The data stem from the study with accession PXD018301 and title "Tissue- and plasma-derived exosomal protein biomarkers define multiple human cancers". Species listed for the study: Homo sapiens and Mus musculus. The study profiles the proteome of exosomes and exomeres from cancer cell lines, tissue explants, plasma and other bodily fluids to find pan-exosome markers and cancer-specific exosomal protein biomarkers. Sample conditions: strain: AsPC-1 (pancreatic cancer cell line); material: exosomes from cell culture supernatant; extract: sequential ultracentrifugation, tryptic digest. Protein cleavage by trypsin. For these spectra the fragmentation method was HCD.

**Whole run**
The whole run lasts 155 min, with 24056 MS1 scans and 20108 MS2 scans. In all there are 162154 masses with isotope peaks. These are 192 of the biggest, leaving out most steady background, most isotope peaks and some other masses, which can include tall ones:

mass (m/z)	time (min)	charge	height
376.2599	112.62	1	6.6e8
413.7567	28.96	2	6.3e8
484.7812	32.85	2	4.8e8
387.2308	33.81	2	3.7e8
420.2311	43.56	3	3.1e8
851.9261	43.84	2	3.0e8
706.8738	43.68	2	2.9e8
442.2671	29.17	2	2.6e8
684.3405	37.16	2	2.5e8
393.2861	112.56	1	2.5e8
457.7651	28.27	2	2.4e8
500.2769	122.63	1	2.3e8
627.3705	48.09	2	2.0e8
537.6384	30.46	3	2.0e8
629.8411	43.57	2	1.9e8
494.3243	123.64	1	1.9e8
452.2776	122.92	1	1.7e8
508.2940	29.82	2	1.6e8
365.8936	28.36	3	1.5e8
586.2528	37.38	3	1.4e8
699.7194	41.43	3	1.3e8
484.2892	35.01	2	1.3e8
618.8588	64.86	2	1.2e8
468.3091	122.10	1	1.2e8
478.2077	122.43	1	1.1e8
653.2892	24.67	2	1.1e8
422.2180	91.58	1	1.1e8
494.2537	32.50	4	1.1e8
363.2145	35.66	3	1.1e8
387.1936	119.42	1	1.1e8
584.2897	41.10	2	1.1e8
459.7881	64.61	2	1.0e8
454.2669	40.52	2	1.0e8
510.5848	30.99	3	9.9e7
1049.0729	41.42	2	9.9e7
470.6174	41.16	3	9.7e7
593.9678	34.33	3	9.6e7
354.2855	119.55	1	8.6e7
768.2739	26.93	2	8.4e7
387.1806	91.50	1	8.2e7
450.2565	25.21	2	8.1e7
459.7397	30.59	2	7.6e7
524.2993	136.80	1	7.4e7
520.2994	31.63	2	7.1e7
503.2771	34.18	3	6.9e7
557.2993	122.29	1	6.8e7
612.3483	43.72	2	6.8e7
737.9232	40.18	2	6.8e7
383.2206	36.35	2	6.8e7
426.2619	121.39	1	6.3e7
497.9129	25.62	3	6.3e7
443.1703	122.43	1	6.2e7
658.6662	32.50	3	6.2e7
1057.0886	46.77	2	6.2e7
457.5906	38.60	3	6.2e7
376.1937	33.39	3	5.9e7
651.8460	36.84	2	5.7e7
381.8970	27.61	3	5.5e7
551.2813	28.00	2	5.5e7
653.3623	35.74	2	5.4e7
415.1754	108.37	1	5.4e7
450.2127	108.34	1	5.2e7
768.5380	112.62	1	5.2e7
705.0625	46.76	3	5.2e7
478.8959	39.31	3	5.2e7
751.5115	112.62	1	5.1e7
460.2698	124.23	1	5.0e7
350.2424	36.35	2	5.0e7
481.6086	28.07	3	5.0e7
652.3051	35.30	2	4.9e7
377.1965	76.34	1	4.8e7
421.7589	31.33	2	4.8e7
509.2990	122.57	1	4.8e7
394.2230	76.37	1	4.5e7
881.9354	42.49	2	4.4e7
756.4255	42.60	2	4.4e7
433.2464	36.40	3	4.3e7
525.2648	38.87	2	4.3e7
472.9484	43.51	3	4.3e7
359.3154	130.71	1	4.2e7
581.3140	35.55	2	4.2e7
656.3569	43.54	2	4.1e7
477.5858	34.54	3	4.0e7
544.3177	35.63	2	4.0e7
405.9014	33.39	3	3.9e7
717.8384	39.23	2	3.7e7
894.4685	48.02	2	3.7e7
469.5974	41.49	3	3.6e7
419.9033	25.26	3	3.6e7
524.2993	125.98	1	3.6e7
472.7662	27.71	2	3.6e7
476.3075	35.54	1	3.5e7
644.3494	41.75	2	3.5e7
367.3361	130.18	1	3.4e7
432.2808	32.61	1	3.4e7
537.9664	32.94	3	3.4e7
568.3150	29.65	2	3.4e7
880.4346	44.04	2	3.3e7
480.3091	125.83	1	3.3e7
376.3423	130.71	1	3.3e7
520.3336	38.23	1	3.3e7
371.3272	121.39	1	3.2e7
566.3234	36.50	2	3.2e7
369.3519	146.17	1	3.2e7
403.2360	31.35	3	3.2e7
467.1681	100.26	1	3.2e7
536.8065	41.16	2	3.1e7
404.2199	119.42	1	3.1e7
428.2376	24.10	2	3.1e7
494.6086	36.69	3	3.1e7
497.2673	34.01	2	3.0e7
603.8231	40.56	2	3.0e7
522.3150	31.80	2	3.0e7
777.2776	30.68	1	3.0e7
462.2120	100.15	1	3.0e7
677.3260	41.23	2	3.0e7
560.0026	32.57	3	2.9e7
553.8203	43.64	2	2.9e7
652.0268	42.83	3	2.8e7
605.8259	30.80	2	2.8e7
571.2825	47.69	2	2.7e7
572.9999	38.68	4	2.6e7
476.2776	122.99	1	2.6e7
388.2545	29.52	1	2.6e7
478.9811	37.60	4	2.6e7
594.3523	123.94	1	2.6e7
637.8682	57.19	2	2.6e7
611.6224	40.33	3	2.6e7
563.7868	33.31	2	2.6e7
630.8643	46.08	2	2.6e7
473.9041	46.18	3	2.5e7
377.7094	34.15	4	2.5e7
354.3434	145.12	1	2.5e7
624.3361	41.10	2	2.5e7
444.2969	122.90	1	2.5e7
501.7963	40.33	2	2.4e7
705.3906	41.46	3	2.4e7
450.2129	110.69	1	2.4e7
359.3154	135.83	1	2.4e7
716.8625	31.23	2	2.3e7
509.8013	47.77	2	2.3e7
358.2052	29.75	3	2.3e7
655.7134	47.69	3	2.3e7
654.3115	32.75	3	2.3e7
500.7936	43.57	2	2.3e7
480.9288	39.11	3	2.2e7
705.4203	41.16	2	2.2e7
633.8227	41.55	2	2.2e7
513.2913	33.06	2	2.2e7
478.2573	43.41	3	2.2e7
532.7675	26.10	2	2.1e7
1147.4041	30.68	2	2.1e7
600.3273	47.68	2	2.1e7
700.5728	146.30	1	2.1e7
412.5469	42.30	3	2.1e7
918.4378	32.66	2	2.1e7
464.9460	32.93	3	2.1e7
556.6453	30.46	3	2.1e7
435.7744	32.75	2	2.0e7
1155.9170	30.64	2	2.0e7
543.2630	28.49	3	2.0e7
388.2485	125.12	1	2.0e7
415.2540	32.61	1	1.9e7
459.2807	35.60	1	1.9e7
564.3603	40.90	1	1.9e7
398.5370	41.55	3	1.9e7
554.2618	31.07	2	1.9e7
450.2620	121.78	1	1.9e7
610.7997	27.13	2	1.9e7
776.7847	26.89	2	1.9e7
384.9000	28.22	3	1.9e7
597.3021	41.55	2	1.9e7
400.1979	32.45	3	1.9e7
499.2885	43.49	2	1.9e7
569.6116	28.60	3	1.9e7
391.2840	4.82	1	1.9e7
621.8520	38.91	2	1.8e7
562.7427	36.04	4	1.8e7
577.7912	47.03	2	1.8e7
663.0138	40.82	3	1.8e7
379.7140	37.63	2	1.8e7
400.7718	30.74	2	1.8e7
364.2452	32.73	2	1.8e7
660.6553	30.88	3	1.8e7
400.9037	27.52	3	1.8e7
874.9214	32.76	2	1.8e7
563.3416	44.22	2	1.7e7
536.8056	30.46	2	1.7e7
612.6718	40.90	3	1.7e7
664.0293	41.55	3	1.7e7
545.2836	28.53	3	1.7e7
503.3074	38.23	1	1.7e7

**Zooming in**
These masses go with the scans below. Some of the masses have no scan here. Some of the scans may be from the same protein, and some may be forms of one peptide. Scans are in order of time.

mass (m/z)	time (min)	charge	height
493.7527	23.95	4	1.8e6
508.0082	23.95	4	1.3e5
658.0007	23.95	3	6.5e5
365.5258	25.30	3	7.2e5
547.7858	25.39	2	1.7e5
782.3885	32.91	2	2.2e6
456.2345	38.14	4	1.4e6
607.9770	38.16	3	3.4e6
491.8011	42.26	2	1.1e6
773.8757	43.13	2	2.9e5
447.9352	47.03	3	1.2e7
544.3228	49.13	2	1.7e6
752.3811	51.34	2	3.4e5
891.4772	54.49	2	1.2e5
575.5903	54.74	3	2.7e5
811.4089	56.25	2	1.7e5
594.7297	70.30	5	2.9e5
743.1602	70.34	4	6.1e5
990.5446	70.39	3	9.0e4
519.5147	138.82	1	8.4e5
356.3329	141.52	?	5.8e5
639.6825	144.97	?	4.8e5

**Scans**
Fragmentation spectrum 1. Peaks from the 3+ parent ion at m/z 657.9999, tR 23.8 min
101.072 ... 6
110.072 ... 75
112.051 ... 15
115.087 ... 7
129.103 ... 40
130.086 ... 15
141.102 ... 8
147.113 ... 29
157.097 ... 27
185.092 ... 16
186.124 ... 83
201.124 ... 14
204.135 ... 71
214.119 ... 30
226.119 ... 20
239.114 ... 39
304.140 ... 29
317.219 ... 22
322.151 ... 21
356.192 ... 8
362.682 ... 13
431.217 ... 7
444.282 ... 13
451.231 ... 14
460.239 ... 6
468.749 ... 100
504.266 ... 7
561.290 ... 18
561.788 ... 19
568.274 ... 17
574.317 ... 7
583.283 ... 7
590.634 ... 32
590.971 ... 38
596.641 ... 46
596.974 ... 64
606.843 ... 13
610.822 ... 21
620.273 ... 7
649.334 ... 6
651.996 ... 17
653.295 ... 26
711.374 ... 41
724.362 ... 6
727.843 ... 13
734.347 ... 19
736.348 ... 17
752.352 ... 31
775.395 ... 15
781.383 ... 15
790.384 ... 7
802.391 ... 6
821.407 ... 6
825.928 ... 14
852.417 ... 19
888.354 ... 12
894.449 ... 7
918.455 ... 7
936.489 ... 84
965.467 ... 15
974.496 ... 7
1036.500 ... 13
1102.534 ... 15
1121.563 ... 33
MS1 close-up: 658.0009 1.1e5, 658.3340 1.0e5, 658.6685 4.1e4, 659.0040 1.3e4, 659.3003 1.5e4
Fragment assignments:
- imm Q, 101.07
- imm H, 110.07
- y1-H2O, 129.10
- y1-NH3, 130.09
- y1, 147.11
- a2, 157.10
- b2, 185.09
- y2-H2O, 186.12
- y2, 204.14
- internal VGG, 214.12
- internal PQ, 226.12
- internal HT, 239.11
- b3-H2O, 304.14
- y3, 317.22
- b3, 322.15
- y6^2, 356.19
- y8-NH3^2, 460.24
- y8^2, 468.75
- y9^2, 504.27
- y11^2, 561.29
- y11^2 M+1, 561.79
- y5, 574.32
- y17^3, 596.64
- y17^3 M+1, 596.97
- y12^2, 610.82
- internal PQHEQ, 620.27
- p-H2O^3, 652.00
- b6, 653.30
- y6, 711.37
- a7, 724.36
- b7-H2O, 734.35
- b7, 752.35
- y15^2, 775.40
- y16^2, 825.93
- y17^2, 894.45
- y8, 936.49
- b10, 965.47
- b11, 1036.50
- y11, 1121.56
Suggested sequence: SPHTTEVVGGAPQHEQIGK
Reliability: 0.99

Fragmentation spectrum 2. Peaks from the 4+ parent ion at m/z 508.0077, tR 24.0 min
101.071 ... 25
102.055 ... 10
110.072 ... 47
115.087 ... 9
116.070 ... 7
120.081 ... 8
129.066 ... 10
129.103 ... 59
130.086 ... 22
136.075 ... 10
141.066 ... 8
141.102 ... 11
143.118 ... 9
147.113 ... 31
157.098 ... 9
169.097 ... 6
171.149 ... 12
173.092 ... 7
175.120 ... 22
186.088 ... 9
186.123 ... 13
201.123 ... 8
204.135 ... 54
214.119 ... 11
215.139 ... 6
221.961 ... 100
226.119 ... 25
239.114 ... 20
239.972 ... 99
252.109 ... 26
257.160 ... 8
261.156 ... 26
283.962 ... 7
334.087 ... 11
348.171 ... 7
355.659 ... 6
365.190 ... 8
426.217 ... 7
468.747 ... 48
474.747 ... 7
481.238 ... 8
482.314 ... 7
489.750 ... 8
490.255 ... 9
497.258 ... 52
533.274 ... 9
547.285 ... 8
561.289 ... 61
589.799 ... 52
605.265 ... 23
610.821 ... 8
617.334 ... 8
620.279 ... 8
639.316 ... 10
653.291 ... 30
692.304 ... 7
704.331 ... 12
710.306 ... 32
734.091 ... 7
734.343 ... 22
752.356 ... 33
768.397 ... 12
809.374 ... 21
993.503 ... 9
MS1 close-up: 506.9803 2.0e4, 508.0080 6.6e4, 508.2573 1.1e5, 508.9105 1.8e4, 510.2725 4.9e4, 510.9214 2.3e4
Fragment assignments:
- imm Q, 101.07
- imm E, 102.06
- imm H, 110.07
- y1-H2O, 129.10
- y1-NH3, 130.09
- y1, 147.11
- a2, 157.10
- internal GGA, 186.09
- y2-H2O, 186.12
- y2, 204.14
- internal VGG, 214.12
- internal GAP, 226.12
- b8^2, 426.22
- y8^2, 497.26
- y10^2, 561.29
- y11^2, 589.80
- b6, 653.29
- b7-H2O, 734.34
- b7, 752.36
- y6, 768.40
- y8, 993.50
Suggested sequence: SPHTTEVVGGAPQH[+57.0215]EQIGK
Reliability: 0.30
Next best: SPHTTEVVGGAPQHE[+57.0215]QIGK, probability 0.10
The peaks do not settle the modification site.

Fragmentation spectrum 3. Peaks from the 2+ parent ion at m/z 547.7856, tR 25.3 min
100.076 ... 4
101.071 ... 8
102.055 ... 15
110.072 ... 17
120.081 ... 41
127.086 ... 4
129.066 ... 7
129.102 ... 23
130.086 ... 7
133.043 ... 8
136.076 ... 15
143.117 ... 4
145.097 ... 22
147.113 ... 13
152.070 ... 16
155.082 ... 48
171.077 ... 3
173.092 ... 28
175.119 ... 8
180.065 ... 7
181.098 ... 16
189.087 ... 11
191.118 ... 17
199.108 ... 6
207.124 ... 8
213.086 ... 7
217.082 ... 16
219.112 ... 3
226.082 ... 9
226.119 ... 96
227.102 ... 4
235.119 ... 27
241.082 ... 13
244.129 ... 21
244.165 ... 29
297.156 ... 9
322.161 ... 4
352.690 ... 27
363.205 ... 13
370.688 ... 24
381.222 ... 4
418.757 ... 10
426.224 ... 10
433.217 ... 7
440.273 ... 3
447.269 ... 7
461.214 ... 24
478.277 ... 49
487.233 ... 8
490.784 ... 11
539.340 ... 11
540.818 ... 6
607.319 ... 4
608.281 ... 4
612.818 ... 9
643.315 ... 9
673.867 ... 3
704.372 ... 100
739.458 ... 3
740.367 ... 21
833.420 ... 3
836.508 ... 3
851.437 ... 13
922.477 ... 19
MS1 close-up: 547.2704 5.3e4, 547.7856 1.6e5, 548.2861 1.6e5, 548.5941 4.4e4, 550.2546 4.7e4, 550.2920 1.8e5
Fragment assignments:
- imm E, 102.06
- imm H, 110.07
- imm F, 120.08
- y1-H2O, 129.10
- y1-NH3, 130.09
- a2, 145.10
- y1, 147.11
- b2-H2O, 155.08
- b2, 173.09
- internal AF-CO, 191.12
- internal PE-CO, 199.11
- internal PH-CO, 207.12
- internal AF, 219.11
- b3-H2O, 226.12
- internal PE, 227.10
- internal PH, 235.12
- b3, 244.13
- y2, 244.17
- y6^2, 352.69
- y3, 381.22
- y7^2, 426.22
- internal PEPH, 461.21
- y4, 478.28
- y5, 607.32
- y6, 704.37
- y7, 851.44
- y8, 922.48
Suggested sequence: ATAFPEPHPK
Reliability: 0.99

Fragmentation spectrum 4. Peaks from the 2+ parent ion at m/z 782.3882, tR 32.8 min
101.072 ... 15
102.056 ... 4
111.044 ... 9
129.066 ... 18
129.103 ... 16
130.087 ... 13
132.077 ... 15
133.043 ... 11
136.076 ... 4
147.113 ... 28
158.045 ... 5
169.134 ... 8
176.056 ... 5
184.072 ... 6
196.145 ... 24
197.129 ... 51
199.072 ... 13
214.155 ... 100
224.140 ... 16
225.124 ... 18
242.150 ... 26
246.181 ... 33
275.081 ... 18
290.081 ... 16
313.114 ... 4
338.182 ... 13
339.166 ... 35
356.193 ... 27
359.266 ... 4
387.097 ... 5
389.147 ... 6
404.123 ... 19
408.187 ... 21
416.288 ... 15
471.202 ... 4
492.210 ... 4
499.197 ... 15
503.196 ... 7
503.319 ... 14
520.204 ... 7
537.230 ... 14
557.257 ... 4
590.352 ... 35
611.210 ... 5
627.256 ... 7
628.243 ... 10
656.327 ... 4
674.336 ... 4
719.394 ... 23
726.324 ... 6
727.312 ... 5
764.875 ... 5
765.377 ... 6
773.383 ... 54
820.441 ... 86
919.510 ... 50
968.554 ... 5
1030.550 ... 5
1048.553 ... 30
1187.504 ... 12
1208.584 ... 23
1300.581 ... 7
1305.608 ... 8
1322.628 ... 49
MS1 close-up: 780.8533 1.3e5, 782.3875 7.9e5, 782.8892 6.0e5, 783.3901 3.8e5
Fragment assignments:
- a1, 101.07
- imm E, 102.06
- y1-H2O, 129.10
- y1-NH3, 130.09
- imm C(cam), 133.04
- y1, 147.11
- a2, 214.16
- b2-H2O, 224.14
- b2-NH3, 225.12
- b2, 242.15
- y2, 246.18
- internal NC[+57.0215], 275.08
- internal C[+57.0215]E, 290.08
- b3-H2O, 338.18
- b3-NH3, 339.17
- b3, 356.19
- y3, 359.27
- internal C[+57.0215]EV, 389.15
- internal NC[+57.0215]E, 404.12
- y4, 416.29
- b4-NH3, 499.20
- internal NC[+57.0215]EV, 503.20
- y5, 503.32
- y6, 590.35
- b5-H2O, 627.26
- b5-NH3, 628.24
- y7, 719.39
- b6-H2O, 726.32
- b6-NH3, 727.31
- p-H2O^2, 773.38
- y8, 820.44
- y9, 919.51
- y10-H2O, 1030.55
- y10, 1048.55
- b11-H2O, 1187.50
- y11, 1208.58
- b12-H2O, 1300.58
- y12-NH3, 1305.61
- y12, 1322.63
Suggested sequence: QINC[+57.0215]EVTESSGIVK
Reliability: 0.99

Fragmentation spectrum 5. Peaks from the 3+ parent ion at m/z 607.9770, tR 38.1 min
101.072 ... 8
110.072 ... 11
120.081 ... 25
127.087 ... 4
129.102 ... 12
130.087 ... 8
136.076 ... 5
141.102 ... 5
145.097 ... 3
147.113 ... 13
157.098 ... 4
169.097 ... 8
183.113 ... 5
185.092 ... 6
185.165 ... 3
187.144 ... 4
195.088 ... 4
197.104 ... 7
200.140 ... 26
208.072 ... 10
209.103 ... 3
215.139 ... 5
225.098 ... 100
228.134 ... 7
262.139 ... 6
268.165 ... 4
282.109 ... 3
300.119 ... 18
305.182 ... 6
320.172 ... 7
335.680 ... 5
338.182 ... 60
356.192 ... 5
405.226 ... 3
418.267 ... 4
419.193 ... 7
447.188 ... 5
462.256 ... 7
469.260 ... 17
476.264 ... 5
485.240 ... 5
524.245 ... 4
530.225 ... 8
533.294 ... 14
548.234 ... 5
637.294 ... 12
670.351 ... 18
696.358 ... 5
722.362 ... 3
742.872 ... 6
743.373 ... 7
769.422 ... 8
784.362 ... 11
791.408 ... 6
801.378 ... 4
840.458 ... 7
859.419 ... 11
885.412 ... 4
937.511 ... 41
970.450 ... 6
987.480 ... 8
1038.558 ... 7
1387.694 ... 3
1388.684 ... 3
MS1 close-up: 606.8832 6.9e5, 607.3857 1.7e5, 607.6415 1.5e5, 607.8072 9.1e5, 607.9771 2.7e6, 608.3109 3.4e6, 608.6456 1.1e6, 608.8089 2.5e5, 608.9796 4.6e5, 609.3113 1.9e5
Fragment assignments:
- imm H, 110.07
- imm F, 120.08
- y1-H2O, 129.10
- y1-NH3, 130.09
- internal PA-CO, 141.10
- y1, 147.11
- internal PS-CO, 157.10
- internal PA, 169.10
- internal PS, 185.09
- a2, 197.10
- internal HA, 209.10
- b2, 225.10
- y2, 262.14
- internal PAV, 268.17
- internal PSD-H2O, 282.11
- internal PSD, 300.12
- b3-H2O, 320.17
- y6^2, 335.68
- b3, 338.18
- internal PAVH, 405.23
- internal PSDF, 447.19
- y4, 462.26
- y9^2, 469.26
- internal PAVHA, 476.26
- y5, 533.29
- internal PSDFT, 548.23
- b6, 637.29
- y6, 670.35
- y14^2, 742.87
- y14^2 M+1, 743.37
- y7, 769.42
- b7, 784.36
- y8, 840.46
- b8, 885.41
- y9, 937.51
- y10, 1038.56
- y13, 1387.69
Suggested sequence: SHLPSDFTPAVHASLDK
Reliability: 0.99

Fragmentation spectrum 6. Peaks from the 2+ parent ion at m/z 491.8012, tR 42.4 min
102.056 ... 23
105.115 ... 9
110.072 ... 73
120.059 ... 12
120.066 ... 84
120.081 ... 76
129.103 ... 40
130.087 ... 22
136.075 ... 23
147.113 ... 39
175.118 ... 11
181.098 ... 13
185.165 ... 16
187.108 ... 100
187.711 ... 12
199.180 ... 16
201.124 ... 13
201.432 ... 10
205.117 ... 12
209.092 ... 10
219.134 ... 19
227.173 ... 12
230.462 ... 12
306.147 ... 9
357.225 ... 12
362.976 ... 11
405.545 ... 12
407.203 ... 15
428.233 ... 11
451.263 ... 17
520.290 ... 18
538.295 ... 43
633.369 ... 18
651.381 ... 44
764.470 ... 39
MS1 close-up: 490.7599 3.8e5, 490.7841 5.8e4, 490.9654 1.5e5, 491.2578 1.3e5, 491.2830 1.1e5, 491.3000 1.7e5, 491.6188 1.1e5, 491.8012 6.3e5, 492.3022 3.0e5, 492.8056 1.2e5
Fragment assignments:
- y1-H2O, 102.06
- imm H, 110.07
- y1, 120.07
- a2, 199.18
- y2-H2O, 201.12
- y2, 219.13
- b2, 227.17
- b4, 451.26
- b5-H2O, 520.29
- b5, 538.30
- b6-H2O, 633.37
- b6, 651.38
- b7, 764.47
Suggested sequence: LLSHSLLVT
Reliability: 0.99

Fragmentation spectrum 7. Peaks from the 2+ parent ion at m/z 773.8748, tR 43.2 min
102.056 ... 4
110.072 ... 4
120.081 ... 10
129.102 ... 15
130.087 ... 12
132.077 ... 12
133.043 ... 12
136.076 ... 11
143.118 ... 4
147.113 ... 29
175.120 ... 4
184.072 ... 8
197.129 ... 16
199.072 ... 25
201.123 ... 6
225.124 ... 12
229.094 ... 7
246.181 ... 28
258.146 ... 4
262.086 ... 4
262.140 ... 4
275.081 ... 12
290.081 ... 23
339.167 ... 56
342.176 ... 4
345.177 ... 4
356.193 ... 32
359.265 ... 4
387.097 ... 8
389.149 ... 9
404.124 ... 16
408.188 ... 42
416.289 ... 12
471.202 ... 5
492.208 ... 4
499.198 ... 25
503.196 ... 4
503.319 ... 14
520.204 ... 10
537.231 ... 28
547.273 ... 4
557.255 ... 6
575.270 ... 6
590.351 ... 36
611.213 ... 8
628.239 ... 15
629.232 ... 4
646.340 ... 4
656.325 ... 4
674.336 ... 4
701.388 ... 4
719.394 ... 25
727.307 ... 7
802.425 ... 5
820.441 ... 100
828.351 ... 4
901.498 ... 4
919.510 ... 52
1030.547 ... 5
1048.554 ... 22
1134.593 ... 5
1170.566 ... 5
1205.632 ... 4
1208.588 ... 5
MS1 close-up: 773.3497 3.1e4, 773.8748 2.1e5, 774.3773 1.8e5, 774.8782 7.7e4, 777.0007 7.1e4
Relative to scan 4, the neutral mass is about 17.03 Da lighter. The peaks in common include that scan's y4, y5, y6, y7, y8, y9, y10 and y11. Moved by the same mass: that scan's b2 to 225.12, b3 to 339.17.
Fragment assignments:
- imm E, 102.06
- y1-H2O, 129.10
- y1-NH3, 130.09
- imm C(cam), 133.04
- y1, 147.11
- a2, 197.13
- internal VT, 201.12
- b2, 225.12
- y2, 246.18
- internal SGI, 258.15
- internal C[+57.0215]E-CO, 262.09
- internal NC[+57.0215], 275.08
- internal C[+57.0215]E, 290.08
- b3, 339.17
- internal SSGI, 345.18
- y3, 359.27
- internal C[+57.0215]EV, 389.15
- internal NC[+57.0215]E, 404.12
- y4, 416.29
- a4, 471.20
- b4, 499.20
- internal NC[+57.0215]EV, 503.20
- y5, 503.32
- y6, 590.35
- b5-NH3, 611.21
- b5, 628.24
- y7-H2O, 701.39
- y7, 719.39
- b6, 727.31
- y8-H2O, 802.43
- y8, 820.44
- b7, 828.35
- y9-H2O, 901.50
- y9, 919.51
- y10-H2O, 1030.55
- y10, 1048.55
- y11, 1208.59
Suggested sequence: [-17.0265]-QINC[+57.0215]EVTESSGIVK
Reliability: 0.99

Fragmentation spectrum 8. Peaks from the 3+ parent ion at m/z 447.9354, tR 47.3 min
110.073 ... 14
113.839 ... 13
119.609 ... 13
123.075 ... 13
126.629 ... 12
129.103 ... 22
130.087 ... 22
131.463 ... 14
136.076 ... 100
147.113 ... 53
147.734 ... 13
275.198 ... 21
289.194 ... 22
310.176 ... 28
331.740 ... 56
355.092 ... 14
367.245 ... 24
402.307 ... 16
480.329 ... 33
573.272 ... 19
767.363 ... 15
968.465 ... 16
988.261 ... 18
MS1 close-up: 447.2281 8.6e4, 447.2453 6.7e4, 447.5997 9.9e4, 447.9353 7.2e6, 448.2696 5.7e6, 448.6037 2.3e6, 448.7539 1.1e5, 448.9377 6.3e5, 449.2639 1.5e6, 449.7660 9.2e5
Fragment assignments: none made
Suggested sequence: unassigned

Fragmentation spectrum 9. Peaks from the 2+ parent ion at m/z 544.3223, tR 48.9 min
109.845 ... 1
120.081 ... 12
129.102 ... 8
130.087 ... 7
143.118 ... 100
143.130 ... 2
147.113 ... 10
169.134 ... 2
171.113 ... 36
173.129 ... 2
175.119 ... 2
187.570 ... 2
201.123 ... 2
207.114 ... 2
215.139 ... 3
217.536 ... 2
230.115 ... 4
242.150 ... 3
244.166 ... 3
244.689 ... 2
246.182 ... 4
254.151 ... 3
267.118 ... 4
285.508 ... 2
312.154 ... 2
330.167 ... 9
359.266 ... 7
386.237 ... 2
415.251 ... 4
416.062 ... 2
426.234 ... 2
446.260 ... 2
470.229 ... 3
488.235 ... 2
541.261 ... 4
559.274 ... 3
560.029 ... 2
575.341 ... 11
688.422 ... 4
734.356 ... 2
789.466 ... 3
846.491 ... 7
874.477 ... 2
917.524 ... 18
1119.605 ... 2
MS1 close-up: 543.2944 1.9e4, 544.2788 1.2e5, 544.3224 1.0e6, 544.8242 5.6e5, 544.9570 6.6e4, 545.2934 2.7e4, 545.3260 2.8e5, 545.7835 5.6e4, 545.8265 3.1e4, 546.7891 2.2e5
Fragment assignments:
- y1-H2O, 129.10
- y1-NH3, 130.09
- a2, 143.12
- y1, 147.11
- b2, 171.11
- internal TL, 215.14
- internal AGT, 230.12
- b3, 242.15
- y2, 246.18
- internal LTD-H2O, 312.15
- internal LTD, 330.17
- y3, 359.27
- y7-H2O^2, 386.24
- y5, 575.34
- y6, 688.42
- y7, 789.47
- y8, 846.49
- y9, 917.52
Suggested sequence: GIAGTLTDIVK
Reliability: 0.99

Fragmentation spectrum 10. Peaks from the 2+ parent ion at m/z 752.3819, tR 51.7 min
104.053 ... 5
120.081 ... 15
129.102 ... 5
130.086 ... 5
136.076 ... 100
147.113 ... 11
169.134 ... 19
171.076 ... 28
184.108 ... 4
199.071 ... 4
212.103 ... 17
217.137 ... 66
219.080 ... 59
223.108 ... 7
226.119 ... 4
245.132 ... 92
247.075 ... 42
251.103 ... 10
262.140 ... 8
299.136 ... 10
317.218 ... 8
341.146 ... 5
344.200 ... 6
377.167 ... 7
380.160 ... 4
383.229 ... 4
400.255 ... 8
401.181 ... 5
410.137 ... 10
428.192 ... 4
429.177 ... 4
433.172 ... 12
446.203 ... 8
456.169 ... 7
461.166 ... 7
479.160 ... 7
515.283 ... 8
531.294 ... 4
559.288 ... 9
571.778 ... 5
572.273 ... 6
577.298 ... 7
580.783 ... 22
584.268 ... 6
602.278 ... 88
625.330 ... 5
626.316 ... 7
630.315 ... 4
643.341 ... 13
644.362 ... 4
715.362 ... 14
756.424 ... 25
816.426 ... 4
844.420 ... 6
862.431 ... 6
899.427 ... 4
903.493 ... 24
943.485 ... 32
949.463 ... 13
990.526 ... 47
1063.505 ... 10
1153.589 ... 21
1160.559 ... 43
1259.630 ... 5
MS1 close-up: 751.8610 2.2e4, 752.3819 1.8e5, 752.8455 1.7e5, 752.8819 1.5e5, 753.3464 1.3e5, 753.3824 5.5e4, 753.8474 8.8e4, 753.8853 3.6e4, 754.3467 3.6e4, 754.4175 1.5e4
Fragment assignments:
- imm M, 104.05
- imm F, 120.08
- y1-H2O, 129.10
- y1-NH3, 130.09
- y1, 147.11
- internal PN-CO, 184.11
- internal PN, 212.10
- a2, 217.14
- internal PQ, 226.12
- b2, 245.13
- y2, 262.14
- internal PNS, 299.14
- internal PQD, 341.15
- b3, 344.20
- y3, 377.17
- internal PNSF, 446.20
- internal PNSFL, 559.29
- y10-H2O^2, 571.78
- y10-NH3^2, 572.27
- y10^2, 580.78
- y5-H2O, 584.27
- y5, 602.28
- y11^2, 630.32
- y6, 715.36
- y7-H2O, 844.42
- y7, 862.43
- y8, 949.46
- y9, 1063.51
- y10, 1160.56
- y11, 1259.63
Suggested sequence: IMVPNSFLPQDDK
Reliability: 0.99

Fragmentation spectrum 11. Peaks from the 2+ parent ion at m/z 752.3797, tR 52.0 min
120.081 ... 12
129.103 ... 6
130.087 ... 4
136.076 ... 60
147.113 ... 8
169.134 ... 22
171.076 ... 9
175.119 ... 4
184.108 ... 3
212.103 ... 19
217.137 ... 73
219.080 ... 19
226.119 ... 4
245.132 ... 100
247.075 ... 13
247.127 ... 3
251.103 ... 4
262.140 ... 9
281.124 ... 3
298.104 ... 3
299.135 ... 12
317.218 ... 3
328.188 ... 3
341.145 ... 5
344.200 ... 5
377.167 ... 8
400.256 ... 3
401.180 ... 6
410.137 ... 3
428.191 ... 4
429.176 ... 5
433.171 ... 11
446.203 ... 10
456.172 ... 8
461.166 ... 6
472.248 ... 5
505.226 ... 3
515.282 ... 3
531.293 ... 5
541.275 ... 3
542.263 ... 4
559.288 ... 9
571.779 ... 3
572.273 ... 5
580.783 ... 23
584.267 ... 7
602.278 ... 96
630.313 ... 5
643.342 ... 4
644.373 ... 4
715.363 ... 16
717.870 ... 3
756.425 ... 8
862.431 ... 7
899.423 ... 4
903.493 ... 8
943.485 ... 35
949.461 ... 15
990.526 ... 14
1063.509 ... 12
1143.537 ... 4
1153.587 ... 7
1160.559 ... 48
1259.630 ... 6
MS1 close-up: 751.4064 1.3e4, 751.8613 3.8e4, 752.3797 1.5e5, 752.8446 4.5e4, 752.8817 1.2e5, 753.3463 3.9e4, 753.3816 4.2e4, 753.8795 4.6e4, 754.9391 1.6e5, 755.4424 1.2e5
The same precursor as scan 10 and at about the same time. Recurring here: that scan's y6, y7, y8, y9, y10, y10^2, y11 and y11^2.
Fragment assignments:
- imm F, 120.08
- y1-H2O, 129.10
- y1-NH3, 130.09
- y1, 147.11
- internal PN-CO, 184.11
- internal PN, 212.10
- a2, 217.14
- internal PQ, 226.12
- b2, 245.13
- y2, 262.14
- internal PNS-H2O, 281.12
- internal PNS, 299.14
- internal PQD, 341.15
- b3, 344.20
- y3, 377.17
- internal PNSF, 446.20
- internal PQDD, 456.17
- y4, 505.23
- internal PNSFL, 559.29
- y10-H2O^2, 571.78
- y10-NH3^2, 572.27
- y10^2, 580.78
- y5-H2O, 584.27
- y5, 602.28
- y11^2, 630.31
- y6, 715.36
- y7, 862.43
- y8, 949.46
- y9, 1063.51
- y10-NH3, 1143.54
- y10, 1160.56
- y11, 1259.63
Suggested sequence: IMVPNSFLPQDDK
Reliability: 0.99

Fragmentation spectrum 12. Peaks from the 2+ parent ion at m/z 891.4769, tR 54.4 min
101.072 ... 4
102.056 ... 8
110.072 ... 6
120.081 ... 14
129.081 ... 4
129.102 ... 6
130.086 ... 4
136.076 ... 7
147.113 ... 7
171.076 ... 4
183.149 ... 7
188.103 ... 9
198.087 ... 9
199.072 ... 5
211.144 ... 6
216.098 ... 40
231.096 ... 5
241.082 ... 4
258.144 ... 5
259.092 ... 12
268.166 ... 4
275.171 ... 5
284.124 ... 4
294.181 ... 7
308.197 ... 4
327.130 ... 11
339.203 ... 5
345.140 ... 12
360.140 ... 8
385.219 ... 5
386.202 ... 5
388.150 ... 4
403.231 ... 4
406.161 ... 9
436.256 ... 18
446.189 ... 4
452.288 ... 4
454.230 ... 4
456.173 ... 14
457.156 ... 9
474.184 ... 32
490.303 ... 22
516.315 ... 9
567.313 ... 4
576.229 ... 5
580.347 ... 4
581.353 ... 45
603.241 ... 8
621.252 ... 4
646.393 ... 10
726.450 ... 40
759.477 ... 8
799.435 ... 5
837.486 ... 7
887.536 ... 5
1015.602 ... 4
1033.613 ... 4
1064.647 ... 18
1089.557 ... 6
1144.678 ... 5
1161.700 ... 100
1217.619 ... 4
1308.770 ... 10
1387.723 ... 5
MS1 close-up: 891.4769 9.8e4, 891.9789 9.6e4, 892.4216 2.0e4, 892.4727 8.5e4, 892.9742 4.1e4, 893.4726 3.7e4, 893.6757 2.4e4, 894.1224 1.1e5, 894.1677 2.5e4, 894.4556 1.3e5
Fragment assignments:
- imm Q, 101.07
- imm E, 102.06
- imm F, 120.08
- y1-H2O, 129.10
- y1-NH3, 130.09
- y1, 147.11
- internal PL-CO, 183.15
- a2, 188.10
- b2-H2O, 198.09
- b2-NH3, 199.07
- internal PL, 211.14
- b2, 216.10
- internal TE, 231.10
- internal EE-H2O, 241.08
- y2-NH3, 258.14
- internal EE, 259.09
- y2, 275.17
- internal PPL, 308.20
- b3-H2O, 327.13
- internal PLQ, 339.20
- b3, 345.14
- internal TEE, 360.14
- y3-H2O, 385.22
- y3-NH3, 386.20
- internal EEF-H2O, 388.15
- y3, 403.23
- internal EEF, 406.16
- internal PPLQ, 436.26
- a4, 446.19
- internal LQPI, 452.29
- b4-H2O, 456.17
- b4-NH3, 457.16
- b4, 474.18
- y4, 516.32
- internal PILQQ, 580.35
- y10^2, 581.35
- b5-H2O, 603.24
- b5, 621.25
- internal PPLQPI, 646.39
- y6, 726.45
- y7-NH3, 837.49
- y9, 1064.65
- y10-NH3, 1144.68
- y10, 1161.70
- y11, 1308.77
Suggested sequence: NTEEFPPLQPILQQK
Reliability: 0.99

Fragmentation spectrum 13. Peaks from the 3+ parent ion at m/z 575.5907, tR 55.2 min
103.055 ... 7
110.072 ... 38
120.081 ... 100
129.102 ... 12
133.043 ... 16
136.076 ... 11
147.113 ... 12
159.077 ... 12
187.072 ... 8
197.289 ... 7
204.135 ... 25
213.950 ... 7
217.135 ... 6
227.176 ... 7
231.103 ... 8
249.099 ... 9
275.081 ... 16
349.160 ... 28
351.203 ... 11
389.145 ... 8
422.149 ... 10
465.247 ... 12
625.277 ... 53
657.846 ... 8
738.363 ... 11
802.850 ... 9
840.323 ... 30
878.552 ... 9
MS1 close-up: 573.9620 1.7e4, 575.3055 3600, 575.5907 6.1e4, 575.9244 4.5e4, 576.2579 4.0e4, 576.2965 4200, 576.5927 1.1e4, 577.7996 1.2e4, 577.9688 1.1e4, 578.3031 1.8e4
Fragment assignments:
- imm H, 110.07
- imm F, 120.08
- y1-H2O, 129.10
- imm C(cam), 133.04
- y1, 147.11
- a2, 159.08
- b2, 187.07
- y2, 204.14
- internal C[+57.0215]N, 275.08
- y3, 351.20
- internal C[+57.0215]NF, 422.15
- y4, 465.25
- y5, 625.28
- y6, 738.36
Suggested sequence: ADQHC[+57.0215]LDFLC[+57.0215]NFGK
Reliability: 0.99

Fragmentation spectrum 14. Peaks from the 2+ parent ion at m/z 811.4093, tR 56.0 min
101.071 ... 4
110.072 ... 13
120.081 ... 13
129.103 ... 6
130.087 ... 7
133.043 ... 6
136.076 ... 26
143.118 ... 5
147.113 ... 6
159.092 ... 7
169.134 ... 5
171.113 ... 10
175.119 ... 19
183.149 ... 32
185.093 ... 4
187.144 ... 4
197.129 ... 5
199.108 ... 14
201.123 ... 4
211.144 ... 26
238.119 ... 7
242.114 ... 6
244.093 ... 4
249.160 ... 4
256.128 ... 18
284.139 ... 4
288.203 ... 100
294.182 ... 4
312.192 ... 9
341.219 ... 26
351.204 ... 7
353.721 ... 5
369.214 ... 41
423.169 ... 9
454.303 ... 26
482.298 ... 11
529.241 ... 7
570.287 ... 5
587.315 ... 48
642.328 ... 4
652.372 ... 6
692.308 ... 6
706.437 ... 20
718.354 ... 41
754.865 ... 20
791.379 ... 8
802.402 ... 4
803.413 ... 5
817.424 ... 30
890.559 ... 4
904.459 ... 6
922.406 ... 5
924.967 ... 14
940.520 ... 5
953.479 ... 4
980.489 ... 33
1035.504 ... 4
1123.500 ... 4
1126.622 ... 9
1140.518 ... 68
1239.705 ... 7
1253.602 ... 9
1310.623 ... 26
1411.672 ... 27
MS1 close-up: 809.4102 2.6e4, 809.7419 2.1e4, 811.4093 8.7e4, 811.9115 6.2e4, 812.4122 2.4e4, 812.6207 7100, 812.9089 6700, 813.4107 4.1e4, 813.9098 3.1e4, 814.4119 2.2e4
Fragment assignments:
- imm C(cam), 133.04
- imm Y, 136.08
- internal GI-CO, 143.12
- internal GI, 171.11
- y1, 175.12
- a2, 183.15
- internal PS, 185.09
- internal PT, 199.11
- b2, 211.14
- internal PTG-H2O, 238.12
- internal PTG, 256.13
- y2, 288.20
- b3-H2O, 294.18
- b3, 312.19
- a4, 341.22
- b4-H2O, 351.20
- b4, 369.21
- internal C[+57.0215]YV, 423.17
- a5, 454.30
- b5, 482.30
- internal PTGIC[+57.0215], 529.24
- y5-NH3, 570.29
- y5, 587.32
- b6, 642.33
- internal PTGIC[+57.0215]Y, 692.31
- y6, 718.35
- y13^2, 754.87
- p-H2O^2, 802.40
- y7, 817.42
- b8, 904.46
- y8, 980.49
- b9, 1035.50
- y9-NH3, 1123.50
- y9, 1140.52
- y10, 1253.60
- y11, 1310.62
- y12, 1411.67
Suggested sequence: LPTGIC[+57.0215]YVMPSDLR
Reliability: 0.99

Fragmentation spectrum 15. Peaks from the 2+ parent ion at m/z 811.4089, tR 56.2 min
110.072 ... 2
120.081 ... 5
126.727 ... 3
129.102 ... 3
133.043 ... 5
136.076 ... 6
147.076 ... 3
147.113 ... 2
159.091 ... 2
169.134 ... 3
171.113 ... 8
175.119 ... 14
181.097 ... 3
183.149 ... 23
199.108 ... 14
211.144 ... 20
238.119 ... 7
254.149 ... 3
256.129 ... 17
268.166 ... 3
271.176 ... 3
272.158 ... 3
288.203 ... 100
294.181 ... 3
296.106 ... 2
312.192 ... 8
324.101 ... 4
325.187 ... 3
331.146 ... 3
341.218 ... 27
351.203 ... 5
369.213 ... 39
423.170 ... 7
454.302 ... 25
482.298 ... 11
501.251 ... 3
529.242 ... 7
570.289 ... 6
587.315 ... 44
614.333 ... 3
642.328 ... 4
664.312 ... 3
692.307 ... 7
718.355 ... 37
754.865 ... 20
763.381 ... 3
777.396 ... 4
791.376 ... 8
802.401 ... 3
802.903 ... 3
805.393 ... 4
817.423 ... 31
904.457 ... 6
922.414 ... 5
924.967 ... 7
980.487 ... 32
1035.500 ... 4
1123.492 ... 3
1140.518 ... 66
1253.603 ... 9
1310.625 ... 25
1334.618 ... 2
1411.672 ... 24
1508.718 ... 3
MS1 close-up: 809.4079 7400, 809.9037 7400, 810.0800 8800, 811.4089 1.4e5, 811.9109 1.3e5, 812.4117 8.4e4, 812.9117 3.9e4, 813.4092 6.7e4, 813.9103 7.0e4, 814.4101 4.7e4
Same precursor as scan 14 and at about the same time. Shared peaks include that scan's y6, y7, y8, y9, y10, y11, y12 and y13^2.
Fragment assignments:
- imm C(cam), 133.04
- imm Y, 136.08
- internal GI, 171.11
- y1, 175.12
- internal PT-H2O, 181.10
- a2, 183.15
- internal PT, 199.11
- b2, 211.14
- internal PTG-H2O, 238.12
- internal TGI-H2O, 254.15
- internal PTG, 256.13
- y2-NH3, 271.18
- internal TGI, 272.16
- y2, 288.20
- b3-H2O, 294.18
- internal C[+57.0215]Y-CO, 296.11
- b3, 312.19
- internal C[+57.0215]Y, 324.10
- internal GIC[+57.0215], 331.15
- a4, 341.22
- b4-H2O, 351.20
- b4, 369.21
- internal C[+57.0215]YV, 423.17
- a5, 454.30
- b5, 482.30
- internal PTGIC[+57.0215], 529.24
- y5-NH3, 570.29
- y5, 587.32
- a6, 614.33
- b6, 642.33
- internal PTGIC[+57.0215]Y, 692.31
- y6, 718.36
- y13^2, 754.87
- a7, 777.40
- p-H2O^2, 802.40
- p-H2O^2 M+1, 802.90
- b7, 805.39
- y7, 817.42
- b8, 904.46
- y8, 980.49
- b9, 1035.50
- y9-NH3, 1123.49
- y9, 1140.52
- y10, 1253.60
- y11, 1310.63
- b12, 1334.62
- y12, 1411.67
- y13, 1508.72
Suggested sequence: LPTGIC[+57.0215]YVMPSDLR
Reliability: 0.99

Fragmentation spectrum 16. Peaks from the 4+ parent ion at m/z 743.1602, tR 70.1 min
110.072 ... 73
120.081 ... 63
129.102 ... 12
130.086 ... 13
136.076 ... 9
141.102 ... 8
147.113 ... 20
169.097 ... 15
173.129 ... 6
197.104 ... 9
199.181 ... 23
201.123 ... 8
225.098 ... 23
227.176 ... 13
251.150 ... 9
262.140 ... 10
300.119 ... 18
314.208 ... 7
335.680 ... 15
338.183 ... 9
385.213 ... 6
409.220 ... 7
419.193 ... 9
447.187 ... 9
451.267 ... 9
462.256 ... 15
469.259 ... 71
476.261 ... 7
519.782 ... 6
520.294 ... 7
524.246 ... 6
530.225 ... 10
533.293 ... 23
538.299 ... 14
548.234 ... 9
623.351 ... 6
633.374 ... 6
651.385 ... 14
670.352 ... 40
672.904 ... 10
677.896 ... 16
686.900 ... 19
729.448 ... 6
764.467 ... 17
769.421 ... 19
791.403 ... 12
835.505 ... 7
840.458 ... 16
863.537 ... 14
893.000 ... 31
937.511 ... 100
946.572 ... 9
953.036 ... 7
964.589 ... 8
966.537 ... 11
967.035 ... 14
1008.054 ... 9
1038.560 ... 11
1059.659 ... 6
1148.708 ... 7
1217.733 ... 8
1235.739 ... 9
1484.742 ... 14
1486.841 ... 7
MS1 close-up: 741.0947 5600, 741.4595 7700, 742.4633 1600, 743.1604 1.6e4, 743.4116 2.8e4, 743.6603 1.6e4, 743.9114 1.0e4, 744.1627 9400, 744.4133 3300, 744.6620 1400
Against scan 5, the neutral mass is about 1147.70 Da heavier. Recurring here: scan 5's y5, y6, y6^2, y7, y8, y9, y9^2 and y10.
Fragment assignments:
- imm H, 110.07
- imm F, 120.08
- y1-H2O, 129.10
- y1-NH3, 130.09
- internal PA-CO, 141.10
- y1, 147.11
- internal PA, 169.10
- internal LS-CO, 173.13
- internal SH-CO, 197.10
- a2, 199.18
- internal LS, 201.12
- internal SH, 225.10
- b2, 227.18
- internal HL, 251.15
- y2, 262.14
- internal PSD, 300.12
- b3, 314.21
- y6^2, 335.68
- internal LSH, 338.18
- y7^2, 385.21
- internal LASH, 409.22
- internal PSDF, 447.19
- b4, 451.27
- y4, 462.26
- y9^2, 469.26
- internal PAVHA, 476.26
- y10^2, 519.78
- y5, 533.29
- b5, 538.30
- internal PSDFT, 548.23
- b6-H2O, 633.37
- b6, 651.39
- y6, 670.35
- b13-H2O^2, 677.90
- b13^2, 686.90
- b7, 764.47
- y7, 769.42
- y8, 840.46
- b8, 863.54
- b17^2, 893.00
- y9, 937.51
- b9-H2O, 946.57
- b9, 964.59
- b18^2, 966.54
- b18^2 M+1, 967.04
- b19-H2O^2, 1008.05
- y10, 1038.56
- b10-H2O, 1059.66
- b11, 1148.71
- b12-H2O, 1217.73
- b12, 1235.74
- y14, 1484.74
Suggested sequence: LLSHSLLVTLASHLPSDFTPAVHASLDK
Reliability: 0.99

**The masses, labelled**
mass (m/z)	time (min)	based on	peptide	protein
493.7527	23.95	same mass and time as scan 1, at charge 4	SPHTTEVVGGAPQHEQIGK	Itga4
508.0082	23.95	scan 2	SPHTTEVVGGAPQH[+57.0215]EQIGK (only a guess)	Itga4, if the peptide is right
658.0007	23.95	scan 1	SPHTTEVVGGAPQHEQIGK	Itga4
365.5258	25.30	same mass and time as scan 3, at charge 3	ATAFPEPHPK	Itga4
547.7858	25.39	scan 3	ATAFPEPHPK	Itga4
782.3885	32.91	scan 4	QINC[+57.0215]EVTESSGIVK	Itga4
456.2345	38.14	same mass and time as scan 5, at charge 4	SHLPSDFTPAVHASLDK	HBA of Bos taurus (or a close relative), a contaminant
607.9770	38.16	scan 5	SHLPSDFTPAVHASLDK	HBA of Bos taurus (or a close relative), a contaminant
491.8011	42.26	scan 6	LLSHSLLVT	HBA of Bos taurus (or a close relative), a contaminant
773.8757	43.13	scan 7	[-17.0265]-QINC[+57.0215]EVTESSGIVK	Itga4
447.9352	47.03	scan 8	no label	-
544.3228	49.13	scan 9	GIAGTLTDIVK	Itga4
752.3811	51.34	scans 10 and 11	IMVPNSFLPQDDK	Itga4
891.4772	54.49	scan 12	NTEEFPPLQPILQQK	Itga4
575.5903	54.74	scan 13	ADQHC[+57.0215]LDFLC[+57.0215]NFGK	Itga4
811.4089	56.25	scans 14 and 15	LPTGIC[+57.0215]YVMPSDLR	Itga4
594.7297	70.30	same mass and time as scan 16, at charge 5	LLSHSLLVTLASHLPSDFTPAVHASLDK	HBA of Bos taurus (or a close relative), a contaminant
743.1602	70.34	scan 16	LLSHSLLVTLASHLPSDFTPAVHASLDK	HBA of Bos taurus (or a close relative), a contaminant
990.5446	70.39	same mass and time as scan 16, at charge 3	LLSHSLLVTLASHLPSDFTPAVHASLDK	HBA of Bos taurus (or a close relative), a contaminant
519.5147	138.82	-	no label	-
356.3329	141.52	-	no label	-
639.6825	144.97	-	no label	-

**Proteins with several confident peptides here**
- Scans 1, 3, 4, 7, 9, 10, 11, 12, 13, 14 and 15: 8 peptides of Integrin alpha-4 (Itga4, Q00651, Mus musculus). These scans cover residues 167-180, 269-287, 599-613, 702-715, 833-845, 875-885, 900-913 and 947-956 of its 1039 residues. Scan 2 may belong here too.
- Scans 5, 6 and 16: 3 peptides of Hemoglobin subunit alpha (HBA, P01966, Bos taurus), a common contaminant. These scans cover residues 101-128 of its 142 residues.